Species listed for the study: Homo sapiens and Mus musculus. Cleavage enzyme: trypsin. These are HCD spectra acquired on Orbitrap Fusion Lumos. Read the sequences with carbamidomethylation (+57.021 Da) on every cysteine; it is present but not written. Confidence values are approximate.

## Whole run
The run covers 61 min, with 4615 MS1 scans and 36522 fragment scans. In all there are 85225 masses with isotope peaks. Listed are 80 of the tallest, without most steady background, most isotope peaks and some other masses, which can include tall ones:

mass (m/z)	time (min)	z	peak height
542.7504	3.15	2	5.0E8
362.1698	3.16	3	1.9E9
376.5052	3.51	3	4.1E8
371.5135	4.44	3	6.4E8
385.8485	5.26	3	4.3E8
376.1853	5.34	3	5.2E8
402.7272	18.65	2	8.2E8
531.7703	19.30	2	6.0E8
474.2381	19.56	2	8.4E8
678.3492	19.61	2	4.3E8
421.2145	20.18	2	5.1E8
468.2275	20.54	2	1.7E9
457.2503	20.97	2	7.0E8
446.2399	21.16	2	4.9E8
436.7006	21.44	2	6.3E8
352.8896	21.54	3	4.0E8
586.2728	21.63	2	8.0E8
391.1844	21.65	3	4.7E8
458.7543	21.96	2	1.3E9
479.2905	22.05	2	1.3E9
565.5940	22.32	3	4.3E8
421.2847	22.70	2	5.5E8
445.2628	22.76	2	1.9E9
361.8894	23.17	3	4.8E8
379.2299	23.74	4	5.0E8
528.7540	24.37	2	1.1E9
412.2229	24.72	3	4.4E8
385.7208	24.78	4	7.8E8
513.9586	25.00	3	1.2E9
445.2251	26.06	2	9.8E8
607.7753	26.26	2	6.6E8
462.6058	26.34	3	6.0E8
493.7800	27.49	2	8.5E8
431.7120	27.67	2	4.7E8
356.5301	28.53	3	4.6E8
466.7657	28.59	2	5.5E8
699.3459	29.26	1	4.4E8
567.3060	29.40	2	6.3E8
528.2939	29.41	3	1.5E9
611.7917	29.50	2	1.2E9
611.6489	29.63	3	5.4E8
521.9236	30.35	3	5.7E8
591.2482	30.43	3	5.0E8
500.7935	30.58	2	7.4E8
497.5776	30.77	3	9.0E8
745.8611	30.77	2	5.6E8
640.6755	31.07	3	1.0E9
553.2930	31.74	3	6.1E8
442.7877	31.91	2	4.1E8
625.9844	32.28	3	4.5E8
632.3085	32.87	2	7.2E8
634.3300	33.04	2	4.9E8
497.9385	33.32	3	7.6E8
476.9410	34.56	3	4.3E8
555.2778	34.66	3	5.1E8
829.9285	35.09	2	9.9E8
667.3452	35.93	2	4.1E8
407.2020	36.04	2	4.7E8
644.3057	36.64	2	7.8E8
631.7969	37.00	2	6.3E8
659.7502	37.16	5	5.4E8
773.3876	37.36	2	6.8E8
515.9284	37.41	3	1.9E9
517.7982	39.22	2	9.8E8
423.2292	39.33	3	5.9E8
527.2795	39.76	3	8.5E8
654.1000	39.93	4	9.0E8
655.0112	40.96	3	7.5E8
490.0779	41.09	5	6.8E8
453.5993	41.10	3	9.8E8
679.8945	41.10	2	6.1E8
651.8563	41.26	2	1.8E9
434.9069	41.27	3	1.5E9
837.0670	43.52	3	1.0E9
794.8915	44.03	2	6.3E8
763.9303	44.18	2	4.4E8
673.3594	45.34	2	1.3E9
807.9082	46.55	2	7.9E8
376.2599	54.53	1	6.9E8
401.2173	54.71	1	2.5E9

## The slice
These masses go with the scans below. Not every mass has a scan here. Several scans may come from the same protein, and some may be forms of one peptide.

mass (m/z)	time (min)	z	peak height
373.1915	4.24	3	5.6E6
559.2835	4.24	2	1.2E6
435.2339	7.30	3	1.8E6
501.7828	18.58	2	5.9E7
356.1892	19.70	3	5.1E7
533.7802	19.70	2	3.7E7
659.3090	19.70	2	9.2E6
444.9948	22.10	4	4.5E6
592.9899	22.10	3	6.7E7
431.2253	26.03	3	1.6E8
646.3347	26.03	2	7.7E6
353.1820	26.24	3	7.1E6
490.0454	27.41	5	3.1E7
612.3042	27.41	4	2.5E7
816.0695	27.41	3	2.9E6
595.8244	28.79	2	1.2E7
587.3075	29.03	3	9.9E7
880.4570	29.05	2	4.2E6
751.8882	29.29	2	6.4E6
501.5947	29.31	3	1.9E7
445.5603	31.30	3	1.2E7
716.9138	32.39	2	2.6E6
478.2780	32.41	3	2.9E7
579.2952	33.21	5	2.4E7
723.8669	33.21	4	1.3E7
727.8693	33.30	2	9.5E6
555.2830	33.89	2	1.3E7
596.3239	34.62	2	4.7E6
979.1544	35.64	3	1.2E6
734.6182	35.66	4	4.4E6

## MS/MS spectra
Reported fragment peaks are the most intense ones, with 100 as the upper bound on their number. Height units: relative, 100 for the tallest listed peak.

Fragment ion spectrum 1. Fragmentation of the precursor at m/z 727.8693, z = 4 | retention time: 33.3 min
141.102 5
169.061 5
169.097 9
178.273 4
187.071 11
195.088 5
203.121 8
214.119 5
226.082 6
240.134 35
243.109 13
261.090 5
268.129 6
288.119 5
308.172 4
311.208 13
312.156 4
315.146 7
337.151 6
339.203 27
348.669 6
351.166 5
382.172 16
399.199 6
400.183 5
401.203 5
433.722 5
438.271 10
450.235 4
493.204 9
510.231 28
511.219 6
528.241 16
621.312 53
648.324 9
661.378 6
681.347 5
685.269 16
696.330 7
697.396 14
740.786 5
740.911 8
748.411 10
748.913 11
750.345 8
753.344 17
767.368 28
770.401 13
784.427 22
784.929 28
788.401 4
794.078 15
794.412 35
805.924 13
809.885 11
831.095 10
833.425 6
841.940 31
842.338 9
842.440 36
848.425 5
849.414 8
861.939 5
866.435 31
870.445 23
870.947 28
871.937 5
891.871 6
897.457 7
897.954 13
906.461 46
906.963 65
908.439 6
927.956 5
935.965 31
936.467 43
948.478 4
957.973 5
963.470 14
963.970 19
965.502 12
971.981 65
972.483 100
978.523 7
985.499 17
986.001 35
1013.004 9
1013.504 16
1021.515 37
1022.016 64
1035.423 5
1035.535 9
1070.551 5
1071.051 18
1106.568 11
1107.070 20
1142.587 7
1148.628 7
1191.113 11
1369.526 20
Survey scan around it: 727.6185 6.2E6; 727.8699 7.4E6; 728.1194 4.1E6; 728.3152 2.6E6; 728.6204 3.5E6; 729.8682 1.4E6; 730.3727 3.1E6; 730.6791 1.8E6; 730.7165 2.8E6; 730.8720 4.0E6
Assignment: EGVNQPAAVVMEDSSPH[Oxidation]EALRCRVIK (weak, 60%); EGVNQPAAVVMEDSSP[Oxidation]HEALRCRVIK (very weak, 25%); other (very weak, 15%)
The peaks do not settle the modification site.
Protein: Leucine zipper protein 1 (LUZP1, Q86V48)
Explained peaks (top candidate):
m/z 784.93: y13^2
m/z 842.44: y14^2
m/z 906.96: y15^2
m/z 972.48: y16^2
m/z 1022.02: y17^2
m/z 1107.07: y19^2
m/z 1142.59: y20^2
m/z 1191.11: y21^2
m/z 794.41: y21^3
m/z 187.07: b2
m/z 400.18: b4
m/z 528.24: b5
m/z 696.33: b7
m/z 767.37: b8
m/z 866.44: b9
m/z 965.50: b10
m/z 833.43: y14-18^2
m/z 897.95: y15-18^2
m/z 963.47: y16-18^2
m/z 963.97: y16-17^2
m/z 1013.00: y17-18^2
m/z 1013.50: y17-17^2
m/z 169.06: b2-18
m/z 268.13: b3-18
m/z 382.17: b4-18
m/z 510.23: b5-18
m/z 511.22: b5-17
m/z 750.35: b8-17
m/z 848.43: b9-18
m/z 849.41: b9-17
m/z 948.48: b10-17
m/z 141.10: int(PA-28)
m/z 169.10: int(PA)
m/z 214.12: int(VN)
m/z 240.13: int(PAA)
m/z 243.11: int(NQ)
m/z 261.09: int(ME)
m/z 339.20: int(PAAV)
m/z 399.20: int(GVNQ)
m/z 438.27: int(PAAVV)

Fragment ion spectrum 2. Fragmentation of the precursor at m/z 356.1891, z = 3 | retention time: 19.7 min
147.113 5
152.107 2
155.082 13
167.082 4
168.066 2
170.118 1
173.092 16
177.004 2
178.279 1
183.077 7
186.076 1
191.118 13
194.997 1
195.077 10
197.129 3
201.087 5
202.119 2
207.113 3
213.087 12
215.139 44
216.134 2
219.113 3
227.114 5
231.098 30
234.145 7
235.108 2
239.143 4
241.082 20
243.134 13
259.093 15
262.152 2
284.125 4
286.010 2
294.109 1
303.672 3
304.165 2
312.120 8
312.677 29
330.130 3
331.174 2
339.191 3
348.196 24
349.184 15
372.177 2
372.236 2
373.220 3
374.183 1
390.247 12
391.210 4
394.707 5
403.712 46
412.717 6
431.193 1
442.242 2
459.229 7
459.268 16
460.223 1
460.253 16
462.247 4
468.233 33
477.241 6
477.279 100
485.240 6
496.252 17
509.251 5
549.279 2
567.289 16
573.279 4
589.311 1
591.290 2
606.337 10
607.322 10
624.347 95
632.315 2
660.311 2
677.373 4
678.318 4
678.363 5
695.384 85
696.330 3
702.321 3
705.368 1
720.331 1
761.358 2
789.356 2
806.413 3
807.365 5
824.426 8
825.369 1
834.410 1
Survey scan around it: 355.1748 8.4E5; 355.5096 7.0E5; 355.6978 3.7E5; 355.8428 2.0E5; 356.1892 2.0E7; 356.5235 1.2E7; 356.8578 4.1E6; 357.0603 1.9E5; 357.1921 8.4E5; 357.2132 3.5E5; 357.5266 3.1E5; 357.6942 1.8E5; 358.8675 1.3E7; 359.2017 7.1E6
Assignment: LEEAFSRSK (very strong, 99%)
Protein: Leucine zipper protein 1 (LUZP1, Q86V48) (or a close relative)
Explained peaks:
m/z 147.11: y1
m/z 234.15: y2
m/z 390.25: y3
m/z 477.28: y4
m/z 239.14: y4^2
m/z 624.35: y5
m/z 312.68: y5^2
m/z 695.38: y6
m/z 348.20: y6^2
m/z 824.43: y7
m/z 412.72: y7^2
m/z 477.24: y8^2
m/z 243.13: b2
m/z 372.18: b3
m/z 216.13: y2-18
m/z 372.24: y3-18
m/z 373.22: y3-17
m/z 459.27: y4-18
m/z 460.25: y4-17
m/z 606.34: y5-18
m/z 607.32: y5-17
m/z 303.67: y5-18^2
m/z 304.17: y5-17^2
m/z 677.37: y6-18
m/z 678.36: y6-17
m/z 339.19: y6-18^2
m/z 806.41: y7-18
m/z 403.71: y7-18^2
m/z 468.23: y8-18^2
m/z 215.14: a2
m/z 173.09: int(EA-28)
m/z 183.08: int(EA-18)
m/z 191.12: int(AF-28)
m/z 201.09: int(EA)
m/z 207.11: int(FS-28)
m/z 219.11: int(AF)
m/z 231.10: int(EE-28)
m/z 235.11: int(FS)
m/z 241.08: int(EE-18)
m/z 259.09: int(EE)
m/z 312.12: int(EEA-18)
m/z 330.13: int(EEA)
m/z 331.17: int(SRS)
m/z 391.21: int(FSR)
m/z 462.25: int(AFSR)

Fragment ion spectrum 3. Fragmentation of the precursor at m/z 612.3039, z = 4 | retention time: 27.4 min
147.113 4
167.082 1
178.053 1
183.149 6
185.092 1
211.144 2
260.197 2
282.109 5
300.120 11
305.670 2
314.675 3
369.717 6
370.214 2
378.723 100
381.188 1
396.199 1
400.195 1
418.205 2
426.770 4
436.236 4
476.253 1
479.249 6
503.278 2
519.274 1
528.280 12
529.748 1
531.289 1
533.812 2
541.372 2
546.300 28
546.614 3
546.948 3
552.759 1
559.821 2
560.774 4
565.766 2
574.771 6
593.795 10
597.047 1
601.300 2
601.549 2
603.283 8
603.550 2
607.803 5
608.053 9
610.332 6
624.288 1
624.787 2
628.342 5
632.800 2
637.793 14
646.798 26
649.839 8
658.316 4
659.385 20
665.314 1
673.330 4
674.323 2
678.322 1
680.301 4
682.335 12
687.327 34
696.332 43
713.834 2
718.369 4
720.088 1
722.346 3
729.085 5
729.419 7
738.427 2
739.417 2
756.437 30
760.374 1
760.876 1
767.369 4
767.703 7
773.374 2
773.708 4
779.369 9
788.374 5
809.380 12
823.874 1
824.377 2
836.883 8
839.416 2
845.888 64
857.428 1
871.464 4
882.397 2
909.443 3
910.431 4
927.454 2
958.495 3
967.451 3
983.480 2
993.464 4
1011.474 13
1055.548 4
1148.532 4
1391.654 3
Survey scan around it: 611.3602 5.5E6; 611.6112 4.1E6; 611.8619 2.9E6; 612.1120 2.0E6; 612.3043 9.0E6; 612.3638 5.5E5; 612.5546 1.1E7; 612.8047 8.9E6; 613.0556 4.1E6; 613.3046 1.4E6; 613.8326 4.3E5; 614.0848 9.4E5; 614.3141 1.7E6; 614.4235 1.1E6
Assignment: TTRTFSDTTHGSVPSDPLGRADK (very strong, 99%)
Protein: Leucine zipper protein 1 (LUZP1, Q86V48)
Explained peaks:
m/z 147.11: y1
m/z 546.30: y5
m/z 659.39: y6
m/z 756.44: y7
m/z 378.72: y7^2
m/z 871.46: y8
m/z 436.24: y8^2
m/z 958.50: y9
m/z 1055.55: y10
m/z 528.28: y10^2
m/z 649.84: y13^2
m/z 718.37: y14^2
m/z 479.25: y14^3
m/z 546.61: y16^3
m/z 809.38: b7
m/z 910.43: b8
m/z 1011.47: b9
m/z 1148.53: b10
m/z 574.77: b10^2
m/z 603.28: b11^2
m/z 646.80: b12^2
m/z 1391.65: b13
m/z 696.33: b13^2
m/z 788.37: b15^2
m/z 845.89: b16^2
m/z 767.37: b22^3
m/z 738.43: y7-18
m/z 739.42: y7-17
m/z 369.72: y7-18^2
m/z 519.27: y10-18^2
m/z 760.37: y15-17^2
m/z 185.09: b2-18
m/z 993.46: b9-18
m/z 565.77: b10-18^2
m/z 637.79: b12-18^2
m/z 687.33: b13-18^2
m/z 779.37: b15-18^2
m/z 836.88: b16-18^2
m/z 983.48: a9
m/z 607.80: precursor-18^4
m/z 608.05: precursor-17^4
m/z 183.15: int(PL-28)
m/z 211.14: int(PL)
m/z 282.11: int(PSD-18)
m/z 300.12: int(PSD)
m/z 381.19: int(HGSV)
m/z 400.20: int(GRAD)
m/z 610.33: int(PLGRAD)
m/z 546.95: y16^3 13C
m/z 760.88: y15-17^2 13C
m/z 767.70: b22^3 13C

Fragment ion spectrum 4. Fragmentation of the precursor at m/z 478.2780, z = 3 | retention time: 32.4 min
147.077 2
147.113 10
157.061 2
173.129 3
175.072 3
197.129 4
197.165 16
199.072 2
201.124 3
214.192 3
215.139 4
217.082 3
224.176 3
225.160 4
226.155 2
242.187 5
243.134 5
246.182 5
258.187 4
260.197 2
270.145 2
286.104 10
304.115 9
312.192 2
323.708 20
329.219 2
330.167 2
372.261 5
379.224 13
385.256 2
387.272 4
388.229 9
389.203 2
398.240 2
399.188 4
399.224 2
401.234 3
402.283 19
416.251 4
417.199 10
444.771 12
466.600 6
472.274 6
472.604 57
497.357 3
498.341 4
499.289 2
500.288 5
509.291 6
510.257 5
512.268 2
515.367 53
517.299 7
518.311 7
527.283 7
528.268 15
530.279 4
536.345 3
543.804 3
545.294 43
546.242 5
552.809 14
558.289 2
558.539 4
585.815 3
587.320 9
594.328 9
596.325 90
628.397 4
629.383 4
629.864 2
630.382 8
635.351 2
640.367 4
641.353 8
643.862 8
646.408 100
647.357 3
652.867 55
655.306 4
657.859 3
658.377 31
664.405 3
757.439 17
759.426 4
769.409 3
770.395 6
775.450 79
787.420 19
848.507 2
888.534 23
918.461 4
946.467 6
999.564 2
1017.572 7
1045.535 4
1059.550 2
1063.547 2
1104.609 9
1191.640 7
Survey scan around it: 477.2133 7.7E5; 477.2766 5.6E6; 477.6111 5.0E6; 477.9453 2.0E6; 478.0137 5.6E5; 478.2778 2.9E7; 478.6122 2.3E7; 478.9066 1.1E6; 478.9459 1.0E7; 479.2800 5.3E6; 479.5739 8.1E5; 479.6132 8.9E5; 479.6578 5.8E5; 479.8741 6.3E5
Assignment: KISSELEMLRVK (very strong, 99%)
Protein: Leucine zipper protein 1 (LUZP1, Q86V48)
Explained peaks:
m/z 147.11: y1
m/z 246.18: y2
m/z 402.28: y3
m/z 515.37: y4
m/z 258.19: y4^2
m/z 646.41: y5
m/z 323.71: y5^2
m/z 775.45: y6
m/z 388.23: y6^2
m/z 888.53: y7
m/z 444.77: y7^2
m/z 1017.57: y8
m/z 509.29: y8^2
m/z 1104.61: y9
m/z 552.81: y9^2
m/z 1191.64: y10
m/z 596.33: y10^2
m/z 652.87: y11^2
m/z 242.19: b2
m/z 329.22: b3
m/z 416.25: b4
m/z 545.29: b5
m/z 658.38: b6
m/z 787.42: b7
m/z 918.46: b8
m/z 594.33: b10^2
m/z 643.86: b11^2
m/z 385.26: y3-17
m/z 497.36: y4-18
m/z 498.34: y4-17
m/z 629.38: y5-17
m/z 757.44: y6-18
m/z 379.22: y6-18^2
m/z 999.56: y8-18
m/z 500.29: y8-18^2
m/z 543.80: y9-18^2
m/z 587.32: y10-18^2
m/z 224.18: b2-18
m/z 225.16: b2-17
m/z 312.19: b3-17
m/z 398.24: b4-18
m/z 399.22: b4-17
m/z 527.28: b5-18
m/z 528.27: b5-17
m/z 640.37: b6-18
m/z 641.35: b6-17
m/z 769.41: b7-18
m/z 770.40: b7-17
m/z 585.82: b10-17^2
m/z 635.35: b11-17^2
m/z 214.19: a2
m/z 517.30: a5
m/z 630.38: a6
m/z 759.43: a7
m/z 472.27: precursor-18^3
m/z 472.60: precursor-17^3
m/z 147.08: int(SS-28)
m/z 157.06: int(SS-18)
m/z 173.13: int(IS-28)
m/z 175.07: int(SS)
m/z 199.07: int(SE-18)
m/z 201.12: int(IS)
m/z 215.14: int(EL-28)
m/z 217.08: int(SE)
m/z 243.13: int(EL)
m/z 286.10: int(SSE-18)
m/z 304.12: int(SSE)
m/z 330.17: int(SEL)
m/z 401.23: int(MLR)
m/z 417.20: int(ISSE)
m/z 530.28: int(EMLR)

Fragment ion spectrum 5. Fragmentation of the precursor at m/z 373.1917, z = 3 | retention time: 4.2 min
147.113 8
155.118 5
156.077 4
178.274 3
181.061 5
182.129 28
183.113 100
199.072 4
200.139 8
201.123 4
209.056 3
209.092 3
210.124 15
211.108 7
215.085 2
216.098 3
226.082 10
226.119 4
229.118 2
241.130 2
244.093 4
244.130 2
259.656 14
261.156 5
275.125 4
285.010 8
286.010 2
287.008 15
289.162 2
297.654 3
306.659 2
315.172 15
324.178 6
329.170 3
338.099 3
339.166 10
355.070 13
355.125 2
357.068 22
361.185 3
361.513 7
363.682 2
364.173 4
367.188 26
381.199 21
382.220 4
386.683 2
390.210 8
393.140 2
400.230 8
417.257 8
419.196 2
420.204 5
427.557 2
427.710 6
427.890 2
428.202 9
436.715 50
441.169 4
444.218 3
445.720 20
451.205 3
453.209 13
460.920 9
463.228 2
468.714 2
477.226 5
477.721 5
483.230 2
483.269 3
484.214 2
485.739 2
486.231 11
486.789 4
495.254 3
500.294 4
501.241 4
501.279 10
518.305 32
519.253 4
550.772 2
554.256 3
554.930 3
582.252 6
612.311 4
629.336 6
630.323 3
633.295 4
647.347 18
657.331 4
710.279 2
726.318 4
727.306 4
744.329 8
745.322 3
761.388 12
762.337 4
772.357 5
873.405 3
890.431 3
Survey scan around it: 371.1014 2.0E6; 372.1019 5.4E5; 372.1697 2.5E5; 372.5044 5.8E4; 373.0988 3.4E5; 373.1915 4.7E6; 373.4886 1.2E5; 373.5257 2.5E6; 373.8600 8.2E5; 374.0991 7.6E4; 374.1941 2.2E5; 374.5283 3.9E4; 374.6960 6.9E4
Assignment: QVENETRNK (very strong, 99%)
Protein: Leucine zipper protein 1 (LUZP1, Q86V48)
Explained peaks:
m/z 147.11: y1
m/z 261.16: y2
m/z 417.26: y3
m/z 518.31: y4
m/z 259.66: y4^2
m/z 647.35: y5
m/z 324.18: y5^2
m/z 761.39: y6
m/z 381.20: y6^2
m/z 890.43: y7
m/z 445.72: y7^2
m/z 495.25: y8^2
m/z 486.23: b8^2
m/z 244.13: y2-17
m/z 400.23: y3-17
m/z 500.29: y4-18
m/z 501.28: y4-17
m/z 629.34: y5-18
m/z 630.32: y5-17
m/z 315.17: y5-18^2
m/z 873.41: y7-17
m/z 436.72: y7-18^2
m/z 210.12: b2-18
m/z 211.11: b2-17
m/z 339.17: b3-18
m/z 453.21: b4-18
m/z 582.25: b5-18
m/z 420.20: b7-18^2
m/z 477.23: b8-18^2
m/z 477.72: b8-17^2
m/z 200.14: a2
m/z 367.19: precursor-18^3
m/z 201.12: int(VE-28)
m/z 216.10: int(EN-28)
m/z 226.08: int(EN-18)
m/z 229.12: int(VE)
m/z 244.09: int(EN)
m/z 501.24: int(NETR)

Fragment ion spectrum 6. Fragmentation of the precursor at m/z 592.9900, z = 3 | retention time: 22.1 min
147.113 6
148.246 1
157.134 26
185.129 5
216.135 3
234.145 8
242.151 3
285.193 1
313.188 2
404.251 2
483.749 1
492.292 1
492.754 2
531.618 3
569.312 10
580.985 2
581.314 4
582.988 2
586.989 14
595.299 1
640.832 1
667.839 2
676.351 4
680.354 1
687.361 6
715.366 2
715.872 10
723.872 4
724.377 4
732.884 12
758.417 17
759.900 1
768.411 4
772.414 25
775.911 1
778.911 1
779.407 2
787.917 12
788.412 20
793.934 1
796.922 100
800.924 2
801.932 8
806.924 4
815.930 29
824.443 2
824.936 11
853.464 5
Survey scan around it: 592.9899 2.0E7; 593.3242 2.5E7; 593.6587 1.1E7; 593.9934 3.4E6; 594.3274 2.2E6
Assignment: AIGALASSRRSSSEGLSK (very strong, 99%)
Protein: Leucine zipper protein 1 (LUZP1, Q86V48)
Explained peaks:
m/z 147.11: y1
m/z 234.15: y2
m/z 404.25: y4
m/z 640.83: y12^2
m/z 676.35: y13^2
m/z 768.41: y15^2
m/z 796.92: y16^2
m/z 531.62: y16^3
m/z 853.46: y17^2
m/z 569.31: y17^3
m/z 185.13: b2
m/z 242.15: b3
m/z 313.19: b4
m/z 492.29: b10^2
m/z 687.36: b14^2
m/z 715.87: b15^2
m/z 772.41: b16^2
m/z 815.93: b17^2
m/z 216.14: y2-18
m/z 667.84: y13-17^2
m/z 724.38: y14-17^2
m/z 759.90: y15-17^2
m/z 787.92: y16-18^2
m/z 788.41: y16-17^2
m/z 806.92: b17-18^2
m/z 157.13: a2
m/z 285.19: a4
m/z 586.99: precursor-18^3

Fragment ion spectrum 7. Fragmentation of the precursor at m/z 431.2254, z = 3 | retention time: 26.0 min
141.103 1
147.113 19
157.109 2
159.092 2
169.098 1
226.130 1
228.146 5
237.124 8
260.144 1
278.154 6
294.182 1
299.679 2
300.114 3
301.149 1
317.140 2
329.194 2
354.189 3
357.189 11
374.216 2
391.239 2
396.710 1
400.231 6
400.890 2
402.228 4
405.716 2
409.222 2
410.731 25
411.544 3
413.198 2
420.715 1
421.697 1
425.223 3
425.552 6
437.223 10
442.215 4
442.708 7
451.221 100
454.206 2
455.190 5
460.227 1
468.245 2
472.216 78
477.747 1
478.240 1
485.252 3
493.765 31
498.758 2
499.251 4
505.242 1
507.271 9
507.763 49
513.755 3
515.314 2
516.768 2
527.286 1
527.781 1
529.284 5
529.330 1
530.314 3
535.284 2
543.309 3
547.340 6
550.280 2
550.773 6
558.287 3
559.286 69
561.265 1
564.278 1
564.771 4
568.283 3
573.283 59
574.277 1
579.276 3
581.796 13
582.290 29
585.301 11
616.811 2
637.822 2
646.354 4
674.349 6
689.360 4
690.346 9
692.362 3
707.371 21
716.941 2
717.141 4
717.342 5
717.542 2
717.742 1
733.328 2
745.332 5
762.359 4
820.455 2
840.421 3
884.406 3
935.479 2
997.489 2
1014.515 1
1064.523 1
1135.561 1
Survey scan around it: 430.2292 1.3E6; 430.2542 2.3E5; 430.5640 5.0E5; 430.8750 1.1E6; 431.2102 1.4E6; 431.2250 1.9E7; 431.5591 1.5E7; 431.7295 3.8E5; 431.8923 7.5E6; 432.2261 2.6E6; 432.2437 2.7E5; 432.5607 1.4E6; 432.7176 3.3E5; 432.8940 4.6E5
Assignment: RAEDLCRLMK (very strong, 99%)
Protein: Leucine zipper protein 1 (LUZP1, Q86V48)
Explained peaks:
m/z 147.11: y1
m/z 278.15: y2
m/z 391.24: y3
m/z 547.34: y4
m/z 707.37: y5
m/z 354.19: y5^2
m/z 820.46: y6
m/z 410.73: y6^2
m/z 935.48: y7
m/z 468.25: y7^2
m/z 1064.52: y8
m/z 1135.56: y9
m/z 568.28: y9^2
m/z 228.15: b2
m/z 357.19: b3
m/z 472.22: b4
m/z 585.30: b5
m/z 745.33: b6
m/z 451.22: b7^2
m/z 1014.52: b8
m/z 507.76: b8^2
m/z 573.28: b9^2
m/z 260.14: y2-18
m/z 374.22: y3-17
m/z 529.33: y4-18
m/z 530.31: y4-17
m/z 690.35: y5-17
m/z 559.29: y9-18^2
m/z 454.21: b4-18
m/z 455.19: b4-17
m/z 884.41: b7-17
m/z 442.22: b7-18^2
m/z 442.71: b7-17^2
m/z 997.49: b8-17
m/z 498.76: b8-18^2
m/z 499.25: b8-17^2
m/z 564.28: b9-18^2
m/z 564.77: b9-17^2
m/z 329.19: a3
m/z 717.34: a6
m/z 425.22: precursor-18^3
m/z 425.55: precursor-17^3
m/z 317.14: int(CR)
m/z 543.31: int(LCRL)
m/z 561.27: int(CRLM)

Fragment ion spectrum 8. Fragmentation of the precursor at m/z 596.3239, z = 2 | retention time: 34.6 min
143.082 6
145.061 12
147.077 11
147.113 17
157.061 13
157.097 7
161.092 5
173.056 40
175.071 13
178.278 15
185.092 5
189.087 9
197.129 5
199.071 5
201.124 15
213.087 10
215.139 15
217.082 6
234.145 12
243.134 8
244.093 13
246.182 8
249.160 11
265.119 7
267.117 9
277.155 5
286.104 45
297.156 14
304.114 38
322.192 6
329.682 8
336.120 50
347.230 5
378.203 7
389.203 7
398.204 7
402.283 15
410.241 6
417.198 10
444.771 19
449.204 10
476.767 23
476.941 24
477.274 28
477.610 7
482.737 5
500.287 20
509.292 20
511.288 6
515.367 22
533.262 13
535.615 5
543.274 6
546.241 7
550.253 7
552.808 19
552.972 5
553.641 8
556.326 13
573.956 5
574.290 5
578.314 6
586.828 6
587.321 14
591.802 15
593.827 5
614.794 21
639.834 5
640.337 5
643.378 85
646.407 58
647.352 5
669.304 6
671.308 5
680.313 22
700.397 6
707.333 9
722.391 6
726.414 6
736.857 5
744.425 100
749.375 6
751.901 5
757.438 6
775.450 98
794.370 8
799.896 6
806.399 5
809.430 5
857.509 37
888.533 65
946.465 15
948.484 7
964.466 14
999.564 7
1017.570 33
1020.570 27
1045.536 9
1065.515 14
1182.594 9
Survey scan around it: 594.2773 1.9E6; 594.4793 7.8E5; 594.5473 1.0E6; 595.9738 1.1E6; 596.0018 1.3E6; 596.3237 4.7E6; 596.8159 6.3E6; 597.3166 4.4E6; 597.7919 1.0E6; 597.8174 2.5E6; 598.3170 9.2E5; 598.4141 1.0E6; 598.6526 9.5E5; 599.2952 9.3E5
Against scan 4, this peptide measures about 241.18 Da lighter. Shared peaks include scan 4's y4, y5, y6, y7, y7^2, y8, y8^2 and y9^2. Moved by the same mass: scan 4's b4 to 175.07 (b2 here), b5 to 304.11 (b3 here), b6 to 417.20 (b4 here), b7 to 546.24 (b5 here).
Assignment: SSELEMLRVK (very strong, 99%)
Protein: Leucine zipper protein 1 (LUZP1, Q86V48)
Explained peaks:
m/z 147.11: y1
m/z 246.18: y2
m/z 402.28: y3
m/z 515.37: y4
m/z 646.41: y5
m/z 775.45: y6
m/z 888.53: y7
m/z 444.77: y7^2
m/z 1017.57: y8
m/z 509.29: y8^2
m/z 552.81: y9^2
m/z 175.07: b2
m/z 304.11: b3
m/z 417.20: b4
m/z 546.24: b5
m/z 946.47: b8
m/z 1045.54: b9
m/z 757.44: y6-18
m/z 999.56: y8-18
m/z 500.29: y8-18^2
m/z 157.06: b2-18
m/z 286.10: b3-18
m/z 147.08: a2
m/z 389.20: a4
m/z 587.32: precursor-18^2

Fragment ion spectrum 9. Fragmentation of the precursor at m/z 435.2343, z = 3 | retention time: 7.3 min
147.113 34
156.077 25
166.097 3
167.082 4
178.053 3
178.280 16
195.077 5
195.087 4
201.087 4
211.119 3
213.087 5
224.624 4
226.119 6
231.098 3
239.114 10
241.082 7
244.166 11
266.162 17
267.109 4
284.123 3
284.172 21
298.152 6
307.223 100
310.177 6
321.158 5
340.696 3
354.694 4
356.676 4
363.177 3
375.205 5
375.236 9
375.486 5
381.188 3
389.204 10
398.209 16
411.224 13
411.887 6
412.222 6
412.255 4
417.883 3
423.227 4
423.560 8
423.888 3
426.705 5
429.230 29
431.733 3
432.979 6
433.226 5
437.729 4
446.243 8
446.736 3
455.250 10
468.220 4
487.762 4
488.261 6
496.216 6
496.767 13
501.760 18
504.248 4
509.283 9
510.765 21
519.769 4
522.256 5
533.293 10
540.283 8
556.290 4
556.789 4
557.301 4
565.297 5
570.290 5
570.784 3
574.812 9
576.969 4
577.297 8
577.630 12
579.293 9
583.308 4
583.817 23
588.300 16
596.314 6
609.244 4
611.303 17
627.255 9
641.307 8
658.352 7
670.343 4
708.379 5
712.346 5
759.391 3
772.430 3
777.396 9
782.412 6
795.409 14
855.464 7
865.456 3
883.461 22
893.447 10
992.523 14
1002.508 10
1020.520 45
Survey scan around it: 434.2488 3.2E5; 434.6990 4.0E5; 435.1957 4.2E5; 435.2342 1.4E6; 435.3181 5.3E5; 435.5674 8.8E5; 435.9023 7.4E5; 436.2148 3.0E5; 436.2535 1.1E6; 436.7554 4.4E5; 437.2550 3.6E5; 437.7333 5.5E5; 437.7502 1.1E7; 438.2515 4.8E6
Assignment: HTARELSPQHK (very strong, 99%)
Protein: Leucine zipper protein 1 (LUZP1, Q86V48)
Explained peaks:
m/z 147.11: y1
m/z 284.17: y2
m/z 509.28: y4
m/z 596.31: y5
m/z 533.29: y9^2
m/z 583.82: y10^2
m/z 239.11: b2
m/z 298.15: b5^2
m/z 708.38: b6
m/z 354.69: b6^2
m/z 795.41: b7
m/z 398.21: b7^2
m/z 446.74: b8^2
m/z 1020.52: b9
m/z 510.77: b9^2
m/z 579.29: b10^2
m/z 266.16: y2-18
m/z 574.81: y10-18^2
m/z 224.62: b4-18^2
m/z 777.40: b7-18
m/z 389.20: b7-18^2
m/z 437.73: b8-18^2
m/z 1002.51: b9-18
m/z 501.76: b9-18^2
m/z 570.29: b10-18^2
m/z 570.78: b10-17^2
m/z 211.12: a2
m/z 992.52: a9
m/z 429.23: precursor-18^3
m/z 363.18: int(PQH)

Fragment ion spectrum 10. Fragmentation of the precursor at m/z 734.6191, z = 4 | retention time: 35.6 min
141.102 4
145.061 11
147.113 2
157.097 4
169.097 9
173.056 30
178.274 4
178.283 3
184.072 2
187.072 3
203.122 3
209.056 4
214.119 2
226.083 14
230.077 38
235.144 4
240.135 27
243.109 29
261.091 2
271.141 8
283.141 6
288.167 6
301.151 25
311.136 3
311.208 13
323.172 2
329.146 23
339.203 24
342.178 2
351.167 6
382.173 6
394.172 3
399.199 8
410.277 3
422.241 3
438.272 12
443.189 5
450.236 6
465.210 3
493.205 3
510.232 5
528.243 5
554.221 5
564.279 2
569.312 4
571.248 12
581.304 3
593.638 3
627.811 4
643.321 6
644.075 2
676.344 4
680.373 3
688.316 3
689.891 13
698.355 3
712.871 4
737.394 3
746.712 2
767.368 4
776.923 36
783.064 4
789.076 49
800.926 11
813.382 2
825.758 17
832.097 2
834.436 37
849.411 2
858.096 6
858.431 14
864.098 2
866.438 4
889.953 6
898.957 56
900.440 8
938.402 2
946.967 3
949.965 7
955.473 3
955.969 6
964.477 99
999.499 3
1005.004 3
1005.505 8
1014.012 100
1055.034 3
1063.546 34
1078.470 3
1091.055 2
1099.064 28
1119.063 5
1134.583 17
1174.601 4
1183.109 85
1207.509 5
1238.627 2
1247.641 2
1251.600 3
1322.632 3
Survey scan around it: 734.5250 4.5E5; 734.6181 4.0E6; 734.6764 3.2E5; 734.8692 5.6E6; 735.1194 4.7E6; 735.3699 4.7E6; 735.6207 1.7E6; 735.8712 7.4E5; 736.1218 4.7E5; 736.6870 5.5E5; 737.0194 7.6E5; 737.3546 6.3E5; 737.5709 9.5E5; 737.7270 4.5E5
Assignment: [Carbamyl]-EGVNQPAAVVMEDSSPHEALRCRVIK (strong, 90%)
Protein: Leucine zipper protein 1 (LUZP1, Q86V48)
Explained peaks:
m/z 147.11: y1
m/z 689.89: y11^2
m/z 776.92: y13^2
m/z 834.44: y14^2
m/z 898.96: y15^2
m/z 964.48: y16^2
m/z 643.32: y16^3
m/z 1014.01: y17^2
m/z 676.34: y17^3
m/z 1063.55: y18^2
m/z 1099.06: y19^2
m/z 1134.58: y20^2
m/z 1183.11: y21^2
m/z 789.08: y21^3
m/z 173.06: b1
m/z 230.08: b2
m/z 329.15: b3
m/z 443.19: b4
m/z 571.25: b5
m/z 889.95: y15-18^2
m/z 955.47: y16-18^2
m/z 955.97: y16-17^2
m/z 1005.00: y17-18^2
m/z 1005.51: y17-17^2
m/z 1055.03: y18-17^2
m/z 1174.60: y21-17^2
m/z 1238.63: y22-17^2
m/z 311.14: b3-18
m/z 554.22: b5-17
m/z 145.06: a1
m/z 301.15: a3
m/z 141.10: int(PA-28)
m/z 157.10: int(GV)
m/z 169.10: int(PA)
m/z 214.12: int(VN)
m/z 240.14: int(PAA)
m/z 243.11: int(NQ)
m/z 261.09: int(ME)
m/z 271.14: int(GVN)
m/z 339.20: int(PAAV)
m/z 342.18: int(VNQ)
m/z 399.20: int(GVNQ)
m/z 438.27: int(PAAVV)
m/z 569.31: int(PAAVVM)

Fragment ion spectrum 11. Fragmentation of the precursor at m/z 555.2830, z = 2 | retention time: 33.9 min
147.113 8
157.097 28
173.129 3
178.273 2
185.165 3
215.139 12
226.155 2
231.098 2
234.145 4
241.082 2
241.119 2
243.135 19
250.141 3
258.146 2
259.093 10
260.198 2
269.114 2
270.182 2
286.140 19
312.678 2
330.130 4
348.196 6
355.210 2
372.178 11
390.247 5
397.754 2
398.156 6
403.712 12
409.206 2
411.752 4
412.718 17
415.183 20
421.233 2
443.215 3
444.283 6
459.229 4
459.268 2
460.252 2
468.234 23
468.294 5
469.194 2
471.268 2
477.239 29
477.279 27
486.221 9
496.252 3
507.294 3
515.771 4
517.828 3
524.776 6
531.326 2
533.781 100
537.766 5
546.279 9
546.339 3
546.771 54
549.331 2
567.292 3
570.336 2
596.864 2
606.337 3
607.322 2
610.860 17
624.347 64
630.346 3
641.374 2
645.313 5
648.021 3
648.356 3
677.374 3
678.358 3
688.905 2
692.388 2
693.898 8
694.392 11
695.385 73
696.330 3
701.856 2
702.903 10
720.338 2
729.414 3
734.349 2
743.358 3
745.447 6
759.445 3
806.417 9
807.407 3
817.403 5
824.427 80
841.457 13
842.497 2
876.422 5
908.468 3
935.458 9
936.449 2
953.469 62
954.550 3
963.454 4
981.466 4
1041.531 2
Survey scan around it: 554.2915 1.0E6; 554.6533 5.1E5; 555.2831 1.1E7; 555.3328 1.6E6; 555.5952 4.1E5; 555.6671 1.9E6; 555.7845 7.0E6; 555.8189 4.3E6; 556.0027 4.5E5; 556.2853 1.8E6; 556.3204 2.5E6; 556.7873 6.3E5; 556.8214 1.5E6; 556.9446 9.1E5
Against scan 2, the neutral mass is about 43.01 Da heavier. Recurring here: scan 2's y4, y5, y5^2, y6, y6^2, y7, y7^2 and y8^2. Moved by the same mass: that scan's b2 to 286.14, b3 to 415.18.
Assignment: [Carbamyl]-LEEAFSRSK (moderate, 80%); other (very weak, 20%)
Protein: Leucine zipper protein 1 (LUZP1, Q86V48) (or a close relative), if the peptide is right
Explained peaks:
m/z 147.11: y1
m/z 234.15: y2
m/z 390.25: y3
m/z 477.28: y4
m/z 624.35: y5
m/z 312.68: y5^2
m/z 695.39: y6
m/z 348.20: y6^2
m/z 824.43: y7
m/z 412.72: y7^2
m/z 953.47: y8
m/z 477.24: y8^2
m/z 157.10: b1
m/z 286.14: b2
m/z 415.18: b3
m/z 486.22: b4
m/z 876.42: b7
m/z 963.45: b8
m/z 459.27: y4-18
m/z 460.25: y4-17
m/z 606.34: y5-18
m/z 607.32: y5-17
m/z 677.37: y6-18
m/z 678.36: y6-17
m/z 806.42: y7-18
m/z 807.41: y7-17
m/z 403.71: y7-18^2
m/z 935.46: y8-18
m/z 936.45: y8-17
m/z 468.23: y8-18^2
m/z 258.15: a2
m/z 546.28: precursor-18^2
m/z 546.77: precursor-17^2
m/z 231.10: int(EE-28)
m/z 241.08: int(EE-18)
m/z 259.09: int(EE)
m/z 330.13: int(EEA)

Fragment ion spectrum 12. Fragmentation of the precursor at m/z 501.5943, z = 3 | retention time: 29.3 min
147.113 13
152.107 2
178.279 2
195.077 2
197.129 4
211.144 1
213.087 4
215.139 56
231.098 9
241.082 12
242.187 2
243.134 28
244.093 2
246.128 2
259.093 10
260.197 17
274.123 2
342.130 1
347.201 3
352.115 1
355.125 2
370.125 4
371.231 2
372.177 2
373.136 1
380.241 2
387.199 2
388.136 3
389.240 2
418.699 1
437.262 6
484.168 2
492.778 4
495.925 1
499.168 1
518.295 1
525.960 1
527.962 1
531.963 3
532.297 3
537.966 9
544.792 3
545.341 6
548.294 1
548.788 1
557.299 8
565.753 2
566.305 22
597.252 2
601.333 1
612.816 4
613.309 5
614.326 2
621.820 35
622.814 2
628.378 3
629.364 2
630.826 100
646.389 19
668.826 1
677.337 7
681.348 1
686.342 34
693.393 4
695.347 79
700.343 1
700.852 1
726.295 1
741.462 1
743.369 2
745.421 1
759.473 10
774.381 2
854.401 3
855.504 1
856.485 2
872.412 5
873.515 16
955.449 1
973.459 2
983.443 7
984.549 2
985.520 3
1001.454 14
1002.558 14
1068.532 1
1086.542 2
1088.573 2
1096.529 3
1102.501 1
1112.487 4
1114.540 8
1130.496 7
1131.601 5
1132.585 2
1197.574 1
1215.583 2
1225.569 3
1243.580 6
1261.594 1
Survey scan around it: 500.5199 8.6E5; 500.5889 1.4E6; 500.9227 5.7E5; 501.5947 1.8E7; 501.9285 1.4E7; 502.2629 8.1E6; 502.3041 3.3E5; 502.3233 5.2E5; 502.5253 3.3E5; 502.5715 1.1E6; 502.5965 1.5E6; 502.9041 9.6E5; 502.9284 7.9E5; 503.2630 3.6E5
Assignment: LEEEENLTRELK (very strong, 99%)
Protein: Leucine zipper protein 1 (LUZP1, Q86V48)
Explained peaks:
m/z 147.11: y1
m/z 260.20: y2
m/z 389.24: y3
m/z 545.34: y4
m/z 646.39: y5
m/z 759.47: y6
m/z 380.24: y6^2
m/z 873.52: y7
m/z 437.26: y7^2
m/z 1002.56: y8
m/z 1131.60: y9
m/z 566.31: y9^2
m/z 630.83: y10^2
m/z 695.35: y11^2
m/z 243.13: b2
m/z 372.18: b3
m/z 1114.54: b9
m/z 1243.58: b10
m/z 242.19: y2-18
m/z 371.23: y3-18
m/z 628.38: y5-18
m/z 629.36: y5-17
m/z 741.46: y6-18
m/z 855.50: y7-18
m/z 856.49: y7-17
m/z 984.55: y8-18
m/z 492.78: y8-18^2
m/z 557.30: y9-18^2
m/z 621.82: y10-18^2
m/z 686.34: y11-18^2
m/z 726.30: b6-18
m/z 1096.53: b9-18
m/z 1225.57: b10-18
m/z 215.14: a2
m/z 1086.54: a9
m/z 1215.58: a10
m/z 495.93: precursor-17^3
m/z 231.10: int(EE-28)
m/z 241.08: int(EE-18)
m/z 244.09: int(EN)
m/z 259.09: int(EE)
m/z 355.13: int(EEN-18)
m/z 370.13: int(EEE-18)
m/z 373.14: int(EEN)
m/z 387.20: int(TRE)
m/z 388.14: int(EEE)

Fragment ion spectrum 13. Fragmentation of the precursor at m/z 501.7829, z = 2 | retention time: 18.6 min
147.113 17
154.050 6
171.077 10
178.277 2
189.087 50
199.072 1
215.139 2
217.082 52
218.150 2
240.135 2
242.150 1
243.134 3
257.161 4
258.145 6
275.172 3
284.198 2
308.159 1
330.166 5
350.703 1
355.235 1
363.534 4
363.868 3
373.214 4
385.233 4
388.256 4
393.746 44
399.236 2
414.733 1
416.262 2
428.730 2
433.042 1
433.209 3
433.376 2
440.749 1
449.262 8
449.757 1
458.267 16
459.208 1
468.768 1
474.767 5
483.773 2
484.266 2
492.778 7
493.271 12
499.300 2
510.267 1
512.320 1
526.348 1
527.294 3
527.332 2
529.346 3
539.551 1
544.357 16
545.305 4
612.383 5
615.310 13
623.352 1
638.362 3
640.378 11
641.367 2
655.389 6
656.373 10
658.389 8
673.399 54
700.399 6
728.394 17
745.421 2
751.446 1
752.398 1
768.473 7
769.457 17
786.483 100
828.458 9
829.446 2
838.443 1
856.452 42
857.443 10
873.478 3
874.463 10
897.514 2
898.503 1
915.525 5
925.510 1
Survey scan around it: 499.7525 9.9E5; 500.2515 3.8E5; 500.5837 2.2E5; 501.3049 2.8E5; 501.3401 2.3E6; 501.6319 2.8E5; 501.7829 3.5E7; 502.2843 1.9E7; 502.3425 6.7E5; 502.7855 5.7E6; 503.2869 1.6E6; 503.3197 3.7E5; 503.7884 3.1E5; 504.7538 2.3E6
Assignment: SEIERLQK (very strong, 99%)
Protein: Leucine zipper protein 1 (LUZP1, Q86V48)
Explained peaks:
m/z 147.11: y1
m/z 275.17: y2
m/z 388.26: y3
m/z 544.36: y4
m/z 673.40: y5
m/z 786.48: y6
m/z 393.75: y6^2
m/z 915.53: y7
m/z 458.27: y7^2
m/z 217.08: b2
m/z 330.17: b3
m/z 459.21: b4
m/z 615.31: b5
m/z 308.16: b5^2
m/z 728.39: b6
m/z 856.45: b7
m/z 428.73: b7^2
m/z 257.16: y2-18
m/z 258.15: y2-17
m/z 526.35: y4-18
m/z 527.33: y4-17
m/z 655.39: y5-18
m/z 656.37: y5-17
m/z 768.47: y6-18
m/z 769.46: y6-17
m/z 385.23: y6-17^2
m/z 897.51: y7-18
m/z 898.50: y7-17
m/z 449.26: y7-18^2
m/z 449.76: y7-17^2
m/z 199.07: b2-18
m/z 838.44: b7-18
m/z 189.09: a2
m/z 700.40: a6
m/z 828.46: a7
m/z 492.78: precursor-18^2
m/z 493.27: precursor-17^2
m/z 215.14: int(EI-28)
m/z 242.15: int(LQ)
m/z 243.13: int(EI)
m/z 399.24: int(IER)
m/z 512.32: int(IERL)
m/z 527.29: int(ERLQ)

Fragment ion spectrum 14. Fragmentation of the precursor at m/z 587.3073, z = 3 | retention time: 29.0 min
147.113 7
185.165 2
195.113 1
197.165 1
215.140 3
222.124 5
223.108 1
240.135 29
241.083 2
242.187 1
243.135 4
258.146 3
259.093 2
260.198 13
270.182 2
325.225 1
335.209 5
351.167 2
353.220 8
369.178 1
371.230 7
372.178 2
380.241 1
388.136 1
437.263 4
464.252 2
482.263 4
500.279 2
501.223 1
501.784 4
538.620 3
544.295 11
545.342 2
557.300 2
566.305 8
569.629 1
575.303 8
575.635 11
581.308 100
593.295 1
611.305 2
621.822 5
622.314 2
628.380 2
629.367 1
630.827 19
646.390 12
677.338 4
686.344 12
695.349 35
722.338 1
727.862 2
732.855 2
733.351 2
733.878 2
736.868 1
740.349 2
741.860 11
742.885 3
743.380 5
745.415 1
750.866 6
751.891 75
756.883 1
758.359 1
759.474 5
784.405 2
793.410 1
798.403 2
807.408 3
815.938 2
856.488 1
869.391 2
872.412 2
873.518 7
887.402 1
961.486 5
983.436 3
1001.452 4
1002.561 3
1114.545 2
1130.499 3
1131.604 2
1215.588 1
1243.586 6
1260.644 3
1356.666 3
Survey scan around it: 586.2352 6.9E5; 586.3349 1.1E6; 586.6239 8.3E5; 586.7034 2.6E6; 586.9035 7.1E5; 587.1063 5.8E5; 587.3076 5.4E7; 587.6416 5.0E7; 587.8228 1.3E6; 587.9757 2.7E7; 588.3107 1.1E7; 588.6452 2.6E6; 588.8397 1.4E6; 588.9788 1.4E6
Against scan 12, this peptide measures about 257.14 Da heavier. The peaks in common include scan 12's y6^2, y7, y7^2, y8, y9, y9^2, y10^2 and y11^2. Moved by the same mass: that scan's b2 to 500.28 (b4 here).
Assignment: EKLEEEENLTRELK (very strong, 99%)
Protein: Leucine zipper protein 1 (LUZP1, Q86V48)
Explained peaks:
m/z 147.11: y1
m/z 260.20: y2
m/z 545.34: y4
m/z 646.39: y5
m/z 759.47: y6
m/z 380.24: y6^2
m/z 873.52: y7
m/z 437.26: y7^2
m/z 1002.56: y8
m/z 501.78: y8^2
m/z 1131.60: y9
m/z 566.31: y9^2
m/z 1260.64: y10
m/z 630.83: y10^2
m/z 695.35: y11^2
m/z 751.89: y12^2
m/z 815.94: y13^2
m/z 544.30: y13^3
m/z 258.15: b2
m/z 371.23: b3
m/z 500.28: b4
m/z 758.36: b6
m/z 887.40: b7
m/z 1001.45: b8
m/z 501.22: b8^2
m/z 1215.59: b10
m/z 686.34: b11^2
m/z 750.87: b12^2
m/z 807.41: b13^2
m/z 242.19: y2-18
m/z 628.38: y5-18
m/z 629.37: y5-17
m/z 856.49: y7-17
m/z 557.30: y9-18^2
m/z 621.82: y10-18^2
m/z 622.31: y10-17^2
m/z 742.89: y12-18^2
m/z 743.38: y12-17^2
m/z 240.14: b2-18
m/z 353.22: b3-18
m/z 482.26: b4-18
m/z 611.31: b5-18
m/z 740.35: b6-18
m/z 869.39: b7-18
m/z 983.44: b8-18
m/z 677.34: b11-18^2
m/z 741.86: b12-18^2
m/z 798.40: b13-18^2
m/z 581.31: precursor-18^3
m/z 215.14: int(LT)
m/z 241.08: int(EE-18)
m/z 243.14: int(LE)
m/z 259.09: int(EE)
m/z 372.18: int(LEE)
m/z 388.14: int(EEE)

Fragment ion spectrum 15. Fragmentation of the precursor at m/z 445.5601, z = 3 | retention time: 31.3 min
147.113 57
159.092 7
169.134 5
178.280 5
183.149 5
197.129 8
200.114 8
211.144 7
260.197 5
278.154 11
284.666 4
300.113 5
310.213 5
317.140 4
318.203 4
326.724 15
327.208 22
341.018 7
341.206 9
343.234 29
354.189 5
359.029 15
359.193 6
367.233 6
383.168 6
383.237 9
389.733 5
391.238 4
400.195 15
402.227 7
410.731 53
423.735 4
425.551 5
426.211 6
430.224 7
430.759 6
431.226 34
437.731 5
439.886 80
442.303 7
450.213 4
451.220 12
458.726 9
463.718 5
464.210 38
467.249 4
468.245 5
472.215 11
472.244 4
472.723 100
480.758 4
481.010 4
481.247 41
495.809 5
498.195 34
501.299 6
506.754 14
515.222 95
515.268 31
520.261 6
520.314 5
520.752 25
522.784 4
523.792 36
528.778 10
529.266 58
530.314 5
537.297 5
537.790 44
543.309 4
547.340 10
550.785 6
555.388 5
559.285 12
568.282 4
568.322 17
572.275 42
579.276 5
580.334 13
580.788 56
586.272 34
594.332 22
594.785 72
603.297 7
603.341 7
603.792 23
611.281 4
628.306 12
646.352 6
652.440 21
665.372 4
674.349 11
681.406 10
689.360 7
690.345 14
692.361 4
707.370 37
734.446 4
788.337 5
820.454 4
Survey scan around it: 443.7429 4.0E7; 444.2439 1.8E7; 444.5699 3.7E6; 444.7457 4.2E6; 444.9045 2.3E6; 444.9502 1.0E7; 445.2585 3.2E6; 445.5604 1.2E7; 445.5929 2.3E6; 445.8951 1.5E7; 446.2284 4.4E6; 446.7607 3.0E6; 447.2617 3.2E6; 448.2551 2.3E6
Compared with scan 7, the neutral mass is about 43.00 Da heavier. Shared peaks include scan 7's y3, y4, y5, y5^2, y6, y6^2, y7^2 and y9^2. Shifted by that mass, divided by the ion's charge: scan 7's b3 to 400.20, b4 to 515.22, b5 to 628.31, b6 to 788.34, b7^2 to 472.72.
Assignment: [Carbamyl]-RAEDLCRLMK (strong, 85%); other (very weak, 15%)
Protein: Leucine zipper protein 1 (LUZP1, Q86V48)
Explained peaks:
m/z 147.11: y1
m/z 278.15: y2
m/z 391.24: y3
m/z 547.34: y4
m/z 707.37: y5
m/z 354.19: y5^2
m/z 820.45: y6
m/z 410.73: y6^2
m/z 468.25: y7^2
m/z 568.28: y9^2
m/z 200.11: b1
m/z 400.20: b3
m/z 515.22: b4
m/z 628.31: b5
m/z 788.34: b6
m/z 472.72: b7^2
m/z 529.27: b8^2
m/z 594.79: b9^2
m/z 530.31: y4-17
m/z 690.35: y5-17
m/z 383.17: b3-17
m/z 498.20: b4-17
m/z 611.28: b5-17
m/z 463.72: b7-18^2
m/z 464.21: b7-17^2
m/z 520.26: b8-18^2
m/z 520.75: b8-17^2
m/z 586.27: b9-17^2
m/z 439.89: precursor-17^3
m/z 317.14: int(CR)
m/z 430.22: int(LCR)
m/z 543.31: int(LCRL)

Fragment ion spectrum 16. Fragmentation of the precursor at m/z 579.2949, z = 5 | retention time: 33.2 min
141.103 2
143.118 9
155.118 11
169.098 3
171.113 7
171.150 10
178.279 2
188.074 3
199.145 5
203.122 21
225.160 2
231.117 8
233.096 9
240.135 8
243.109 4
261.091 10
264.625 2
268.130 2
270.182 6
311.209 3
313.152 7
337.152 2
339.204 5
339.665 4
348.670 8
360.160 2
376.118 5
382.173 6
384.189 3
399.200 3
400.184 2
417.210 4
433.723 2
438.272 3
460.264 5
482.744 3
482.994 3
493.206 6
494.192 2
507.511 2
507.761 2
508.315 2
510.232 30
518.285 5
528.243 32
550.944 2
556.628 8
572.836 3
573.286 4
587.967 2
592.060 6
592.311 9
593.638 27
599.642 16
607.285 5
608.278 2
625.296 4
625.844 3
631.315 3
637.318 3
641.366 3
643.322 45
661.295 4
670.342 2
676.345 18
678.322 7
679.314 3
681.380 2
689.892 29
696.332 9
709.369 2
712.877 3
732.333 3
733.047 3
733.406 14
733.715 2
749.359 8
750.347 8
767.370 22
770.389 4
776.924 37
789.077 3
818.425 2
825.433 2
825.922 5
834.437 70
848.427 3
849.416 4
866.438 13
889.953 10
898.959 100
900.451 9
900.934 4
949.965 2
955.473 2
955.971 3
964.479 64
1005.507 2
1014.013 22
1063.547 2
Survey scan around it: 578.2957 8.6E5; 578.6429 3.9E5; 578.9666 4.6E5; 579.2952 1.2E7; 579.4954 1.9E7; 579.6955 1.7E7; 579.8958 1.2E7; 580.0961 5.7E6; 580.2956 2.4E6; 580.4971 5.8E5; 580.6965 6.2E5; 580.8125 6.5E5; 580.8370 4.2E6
Relative to scan 10, the neutral mass is about 43.01 Da lighter. Recurring here: scan 10's y14^2, y15^2, y16^2, y16^3, y17^2, y17^3, y18^2 and y21^3. Shifted by that mass: scan 10's b4 to 400.18, b5 to 528.24.
Assignment: EGVNQPAAVVMEDSSPHEALRCRVIK (very strong, 99%)
Protein: Leucine zipper protein 1 (LUZP1, Q86V48)
Explained peaks:
m/z 508.32: y8^2
m/z 572.84: y9^2
m/z 641.37: y10^2
m/z 689.89: y11^2
m/z 460.26: y11^3
m/z 733.41: y12^2
m/z 776.92: y13^2
m/z 518.29: y13^3
m/z 834.44: y14^2
m/z 556.63: y14^3
m/z 898.96: y15^2
m/z 599.64: y15^3
m/z 964.48: y16^2
m/z 643.32: y16^3
m/z 1014.01: y17^2
m/z 676.35: y17^3
m/z 1063.55: y18^2
m/z 709.37: y18^3
m/z 733.05: y19^3
m/z 789.08: y21^3
m/z 400.18: b4
m/z 528.24: b5
m/z 625.30: b6
m/z 696.33: b7
m/z 767.37: b8
m/z 866.44: b9
m/z 681.38: y11-17^2
m/z 825.43: y14-18^2
m/z 825.92: y14-17^2
m/z 889.95: y15-18^2
m/z 955.47: y16-18^2
m/z 955.97: y16-17^2
m/z 1005.51: y17-17^2
m/z 268.13: b3-18
m/z 382.17: b4-18
m/z 510.23: b5-18
m/z 607.29: b6-18
m/z 678.32: b7-18
m/z 749.36: b8-18
m/z 750.35: b8-17
m/z 848.43: b9-18
m/z 849.42: b9-17
m/z 141.10: int(PA-28)
m/z 143.12: int(AV-28)
m/z 169.10: int(PA)
m/z 171.11: int(AV)
m/z 171.15: int(VV-28)
m/z 199.15: int(VV)
m/z 203.12: int(VM-28)
m/z 231.12: int(VM)
m/z 233.10: int(ME-28)
m/z 240.14: int(PAA)
m/z 243.11: int(NQ)
m/z 261.09: int(ME)
m/z 270.18: int(AVV)
m/z 339.20: int(PAAV)
m/z 360.16: int(VME)
m/z 376.12: int(MED)
m/z 399.20: int(GVNQ)
m/z 438.27: int(PAAVV)

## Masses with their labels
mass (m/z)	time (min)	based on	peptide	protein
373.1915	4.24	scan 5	QVENETRNK	LUZP1
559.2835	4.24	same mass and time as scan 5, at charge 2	QVENETRNK	LUZP1
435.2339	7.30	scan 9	HTARELSPQHK	LUZP1
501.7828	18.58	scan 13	SEIERLQK	LUZP1
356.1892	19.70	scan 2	LEEAFSRSK	LUZP1 (or a close relative)
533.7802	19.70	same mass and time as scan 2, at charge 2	LEEAFSRSK	LUZP1 (or a close relative)
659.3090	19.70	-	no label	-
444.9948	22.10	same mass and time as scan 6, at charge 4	AIGALASSRRSSSEGLSK	LUZP1
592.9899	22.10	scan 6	AIGALASSRRSSSEGLSK	LUZP1
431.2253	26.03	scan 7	RAEDLCRLMK	LUZP1
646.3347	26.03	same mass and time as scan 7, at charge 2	RAEDLCRLMK	LUZP1
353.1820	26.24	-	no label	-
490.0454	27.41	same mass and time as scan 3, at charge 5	TTRTFSDTTHGSVPSDPLGRADK	LUZP1
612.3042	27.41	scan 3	TTRTFSDTTHGSVPSDPLGRADK	LUZP1
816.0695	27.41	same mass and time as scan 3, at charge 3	TTRTFSDTTHGSVPSDPLGRADK	LUZP1
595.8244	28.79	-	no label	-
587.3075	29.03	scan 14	EKLEEEENLTRELK	LUZP1
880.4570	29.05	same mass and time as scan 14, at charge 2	EKLEEEENLTRELK	LUZP1
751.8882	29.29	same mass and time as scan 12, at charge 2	LEEEENLTRELK	LUZP1
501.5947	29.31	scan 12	LEEEENLTRELK	LUZP1
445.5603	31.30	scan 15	[Carbamyl]-RAEDLCRLMK	LUZP1
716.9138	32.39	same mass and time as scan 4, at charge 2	KISSELEMLRVK	LUZP1
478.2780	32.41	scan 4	KISSELEMLRVK	LUZP1
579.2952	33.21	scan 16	EGVNQPAAVVMEDSSPHEALRCRVIK	LUZP1
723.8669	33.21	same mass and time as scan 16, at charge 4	EGVNQPAAVVMEDSSPHEALRCRVIK	LUZP1
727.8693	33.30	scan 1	EGVNQPAAVVMEDSSPH[Oxidation]EALRCRVIK (site uncertain)	LUZP1
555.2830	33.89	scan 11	[Carbamyl]-LEEAFSRSK (uncertain)	LUZP1 (or a close relative), if the peptide is right
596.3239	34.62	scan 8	SSELEMLRVK	LUZP1
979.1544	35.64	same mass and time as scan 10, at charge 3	[Carbamyl]-EGVNQPAAVVMEDSSPHEALRCRVIK	LUZP1
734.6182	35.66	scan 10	[Carbamyl]-EGVNQPAAVVMEDSSPHEALRCRVIK	LUZP1

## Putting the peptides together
- Scans 1, 2, 3, 4, 5, 6, 7, 8, 9, 10, 12, 13, 14, 15 and 16: 12 peptides of Leucine zipper protein 1 (LUZP1, Q86V48). These scans cover residues 84-115, 123-131, 150-161, 266-274, 388-398, 507-529, 563-580 and 625-650 of its 1076 residues. 1 of the peptides could also come from a close relative. Scan 11 may belong here too.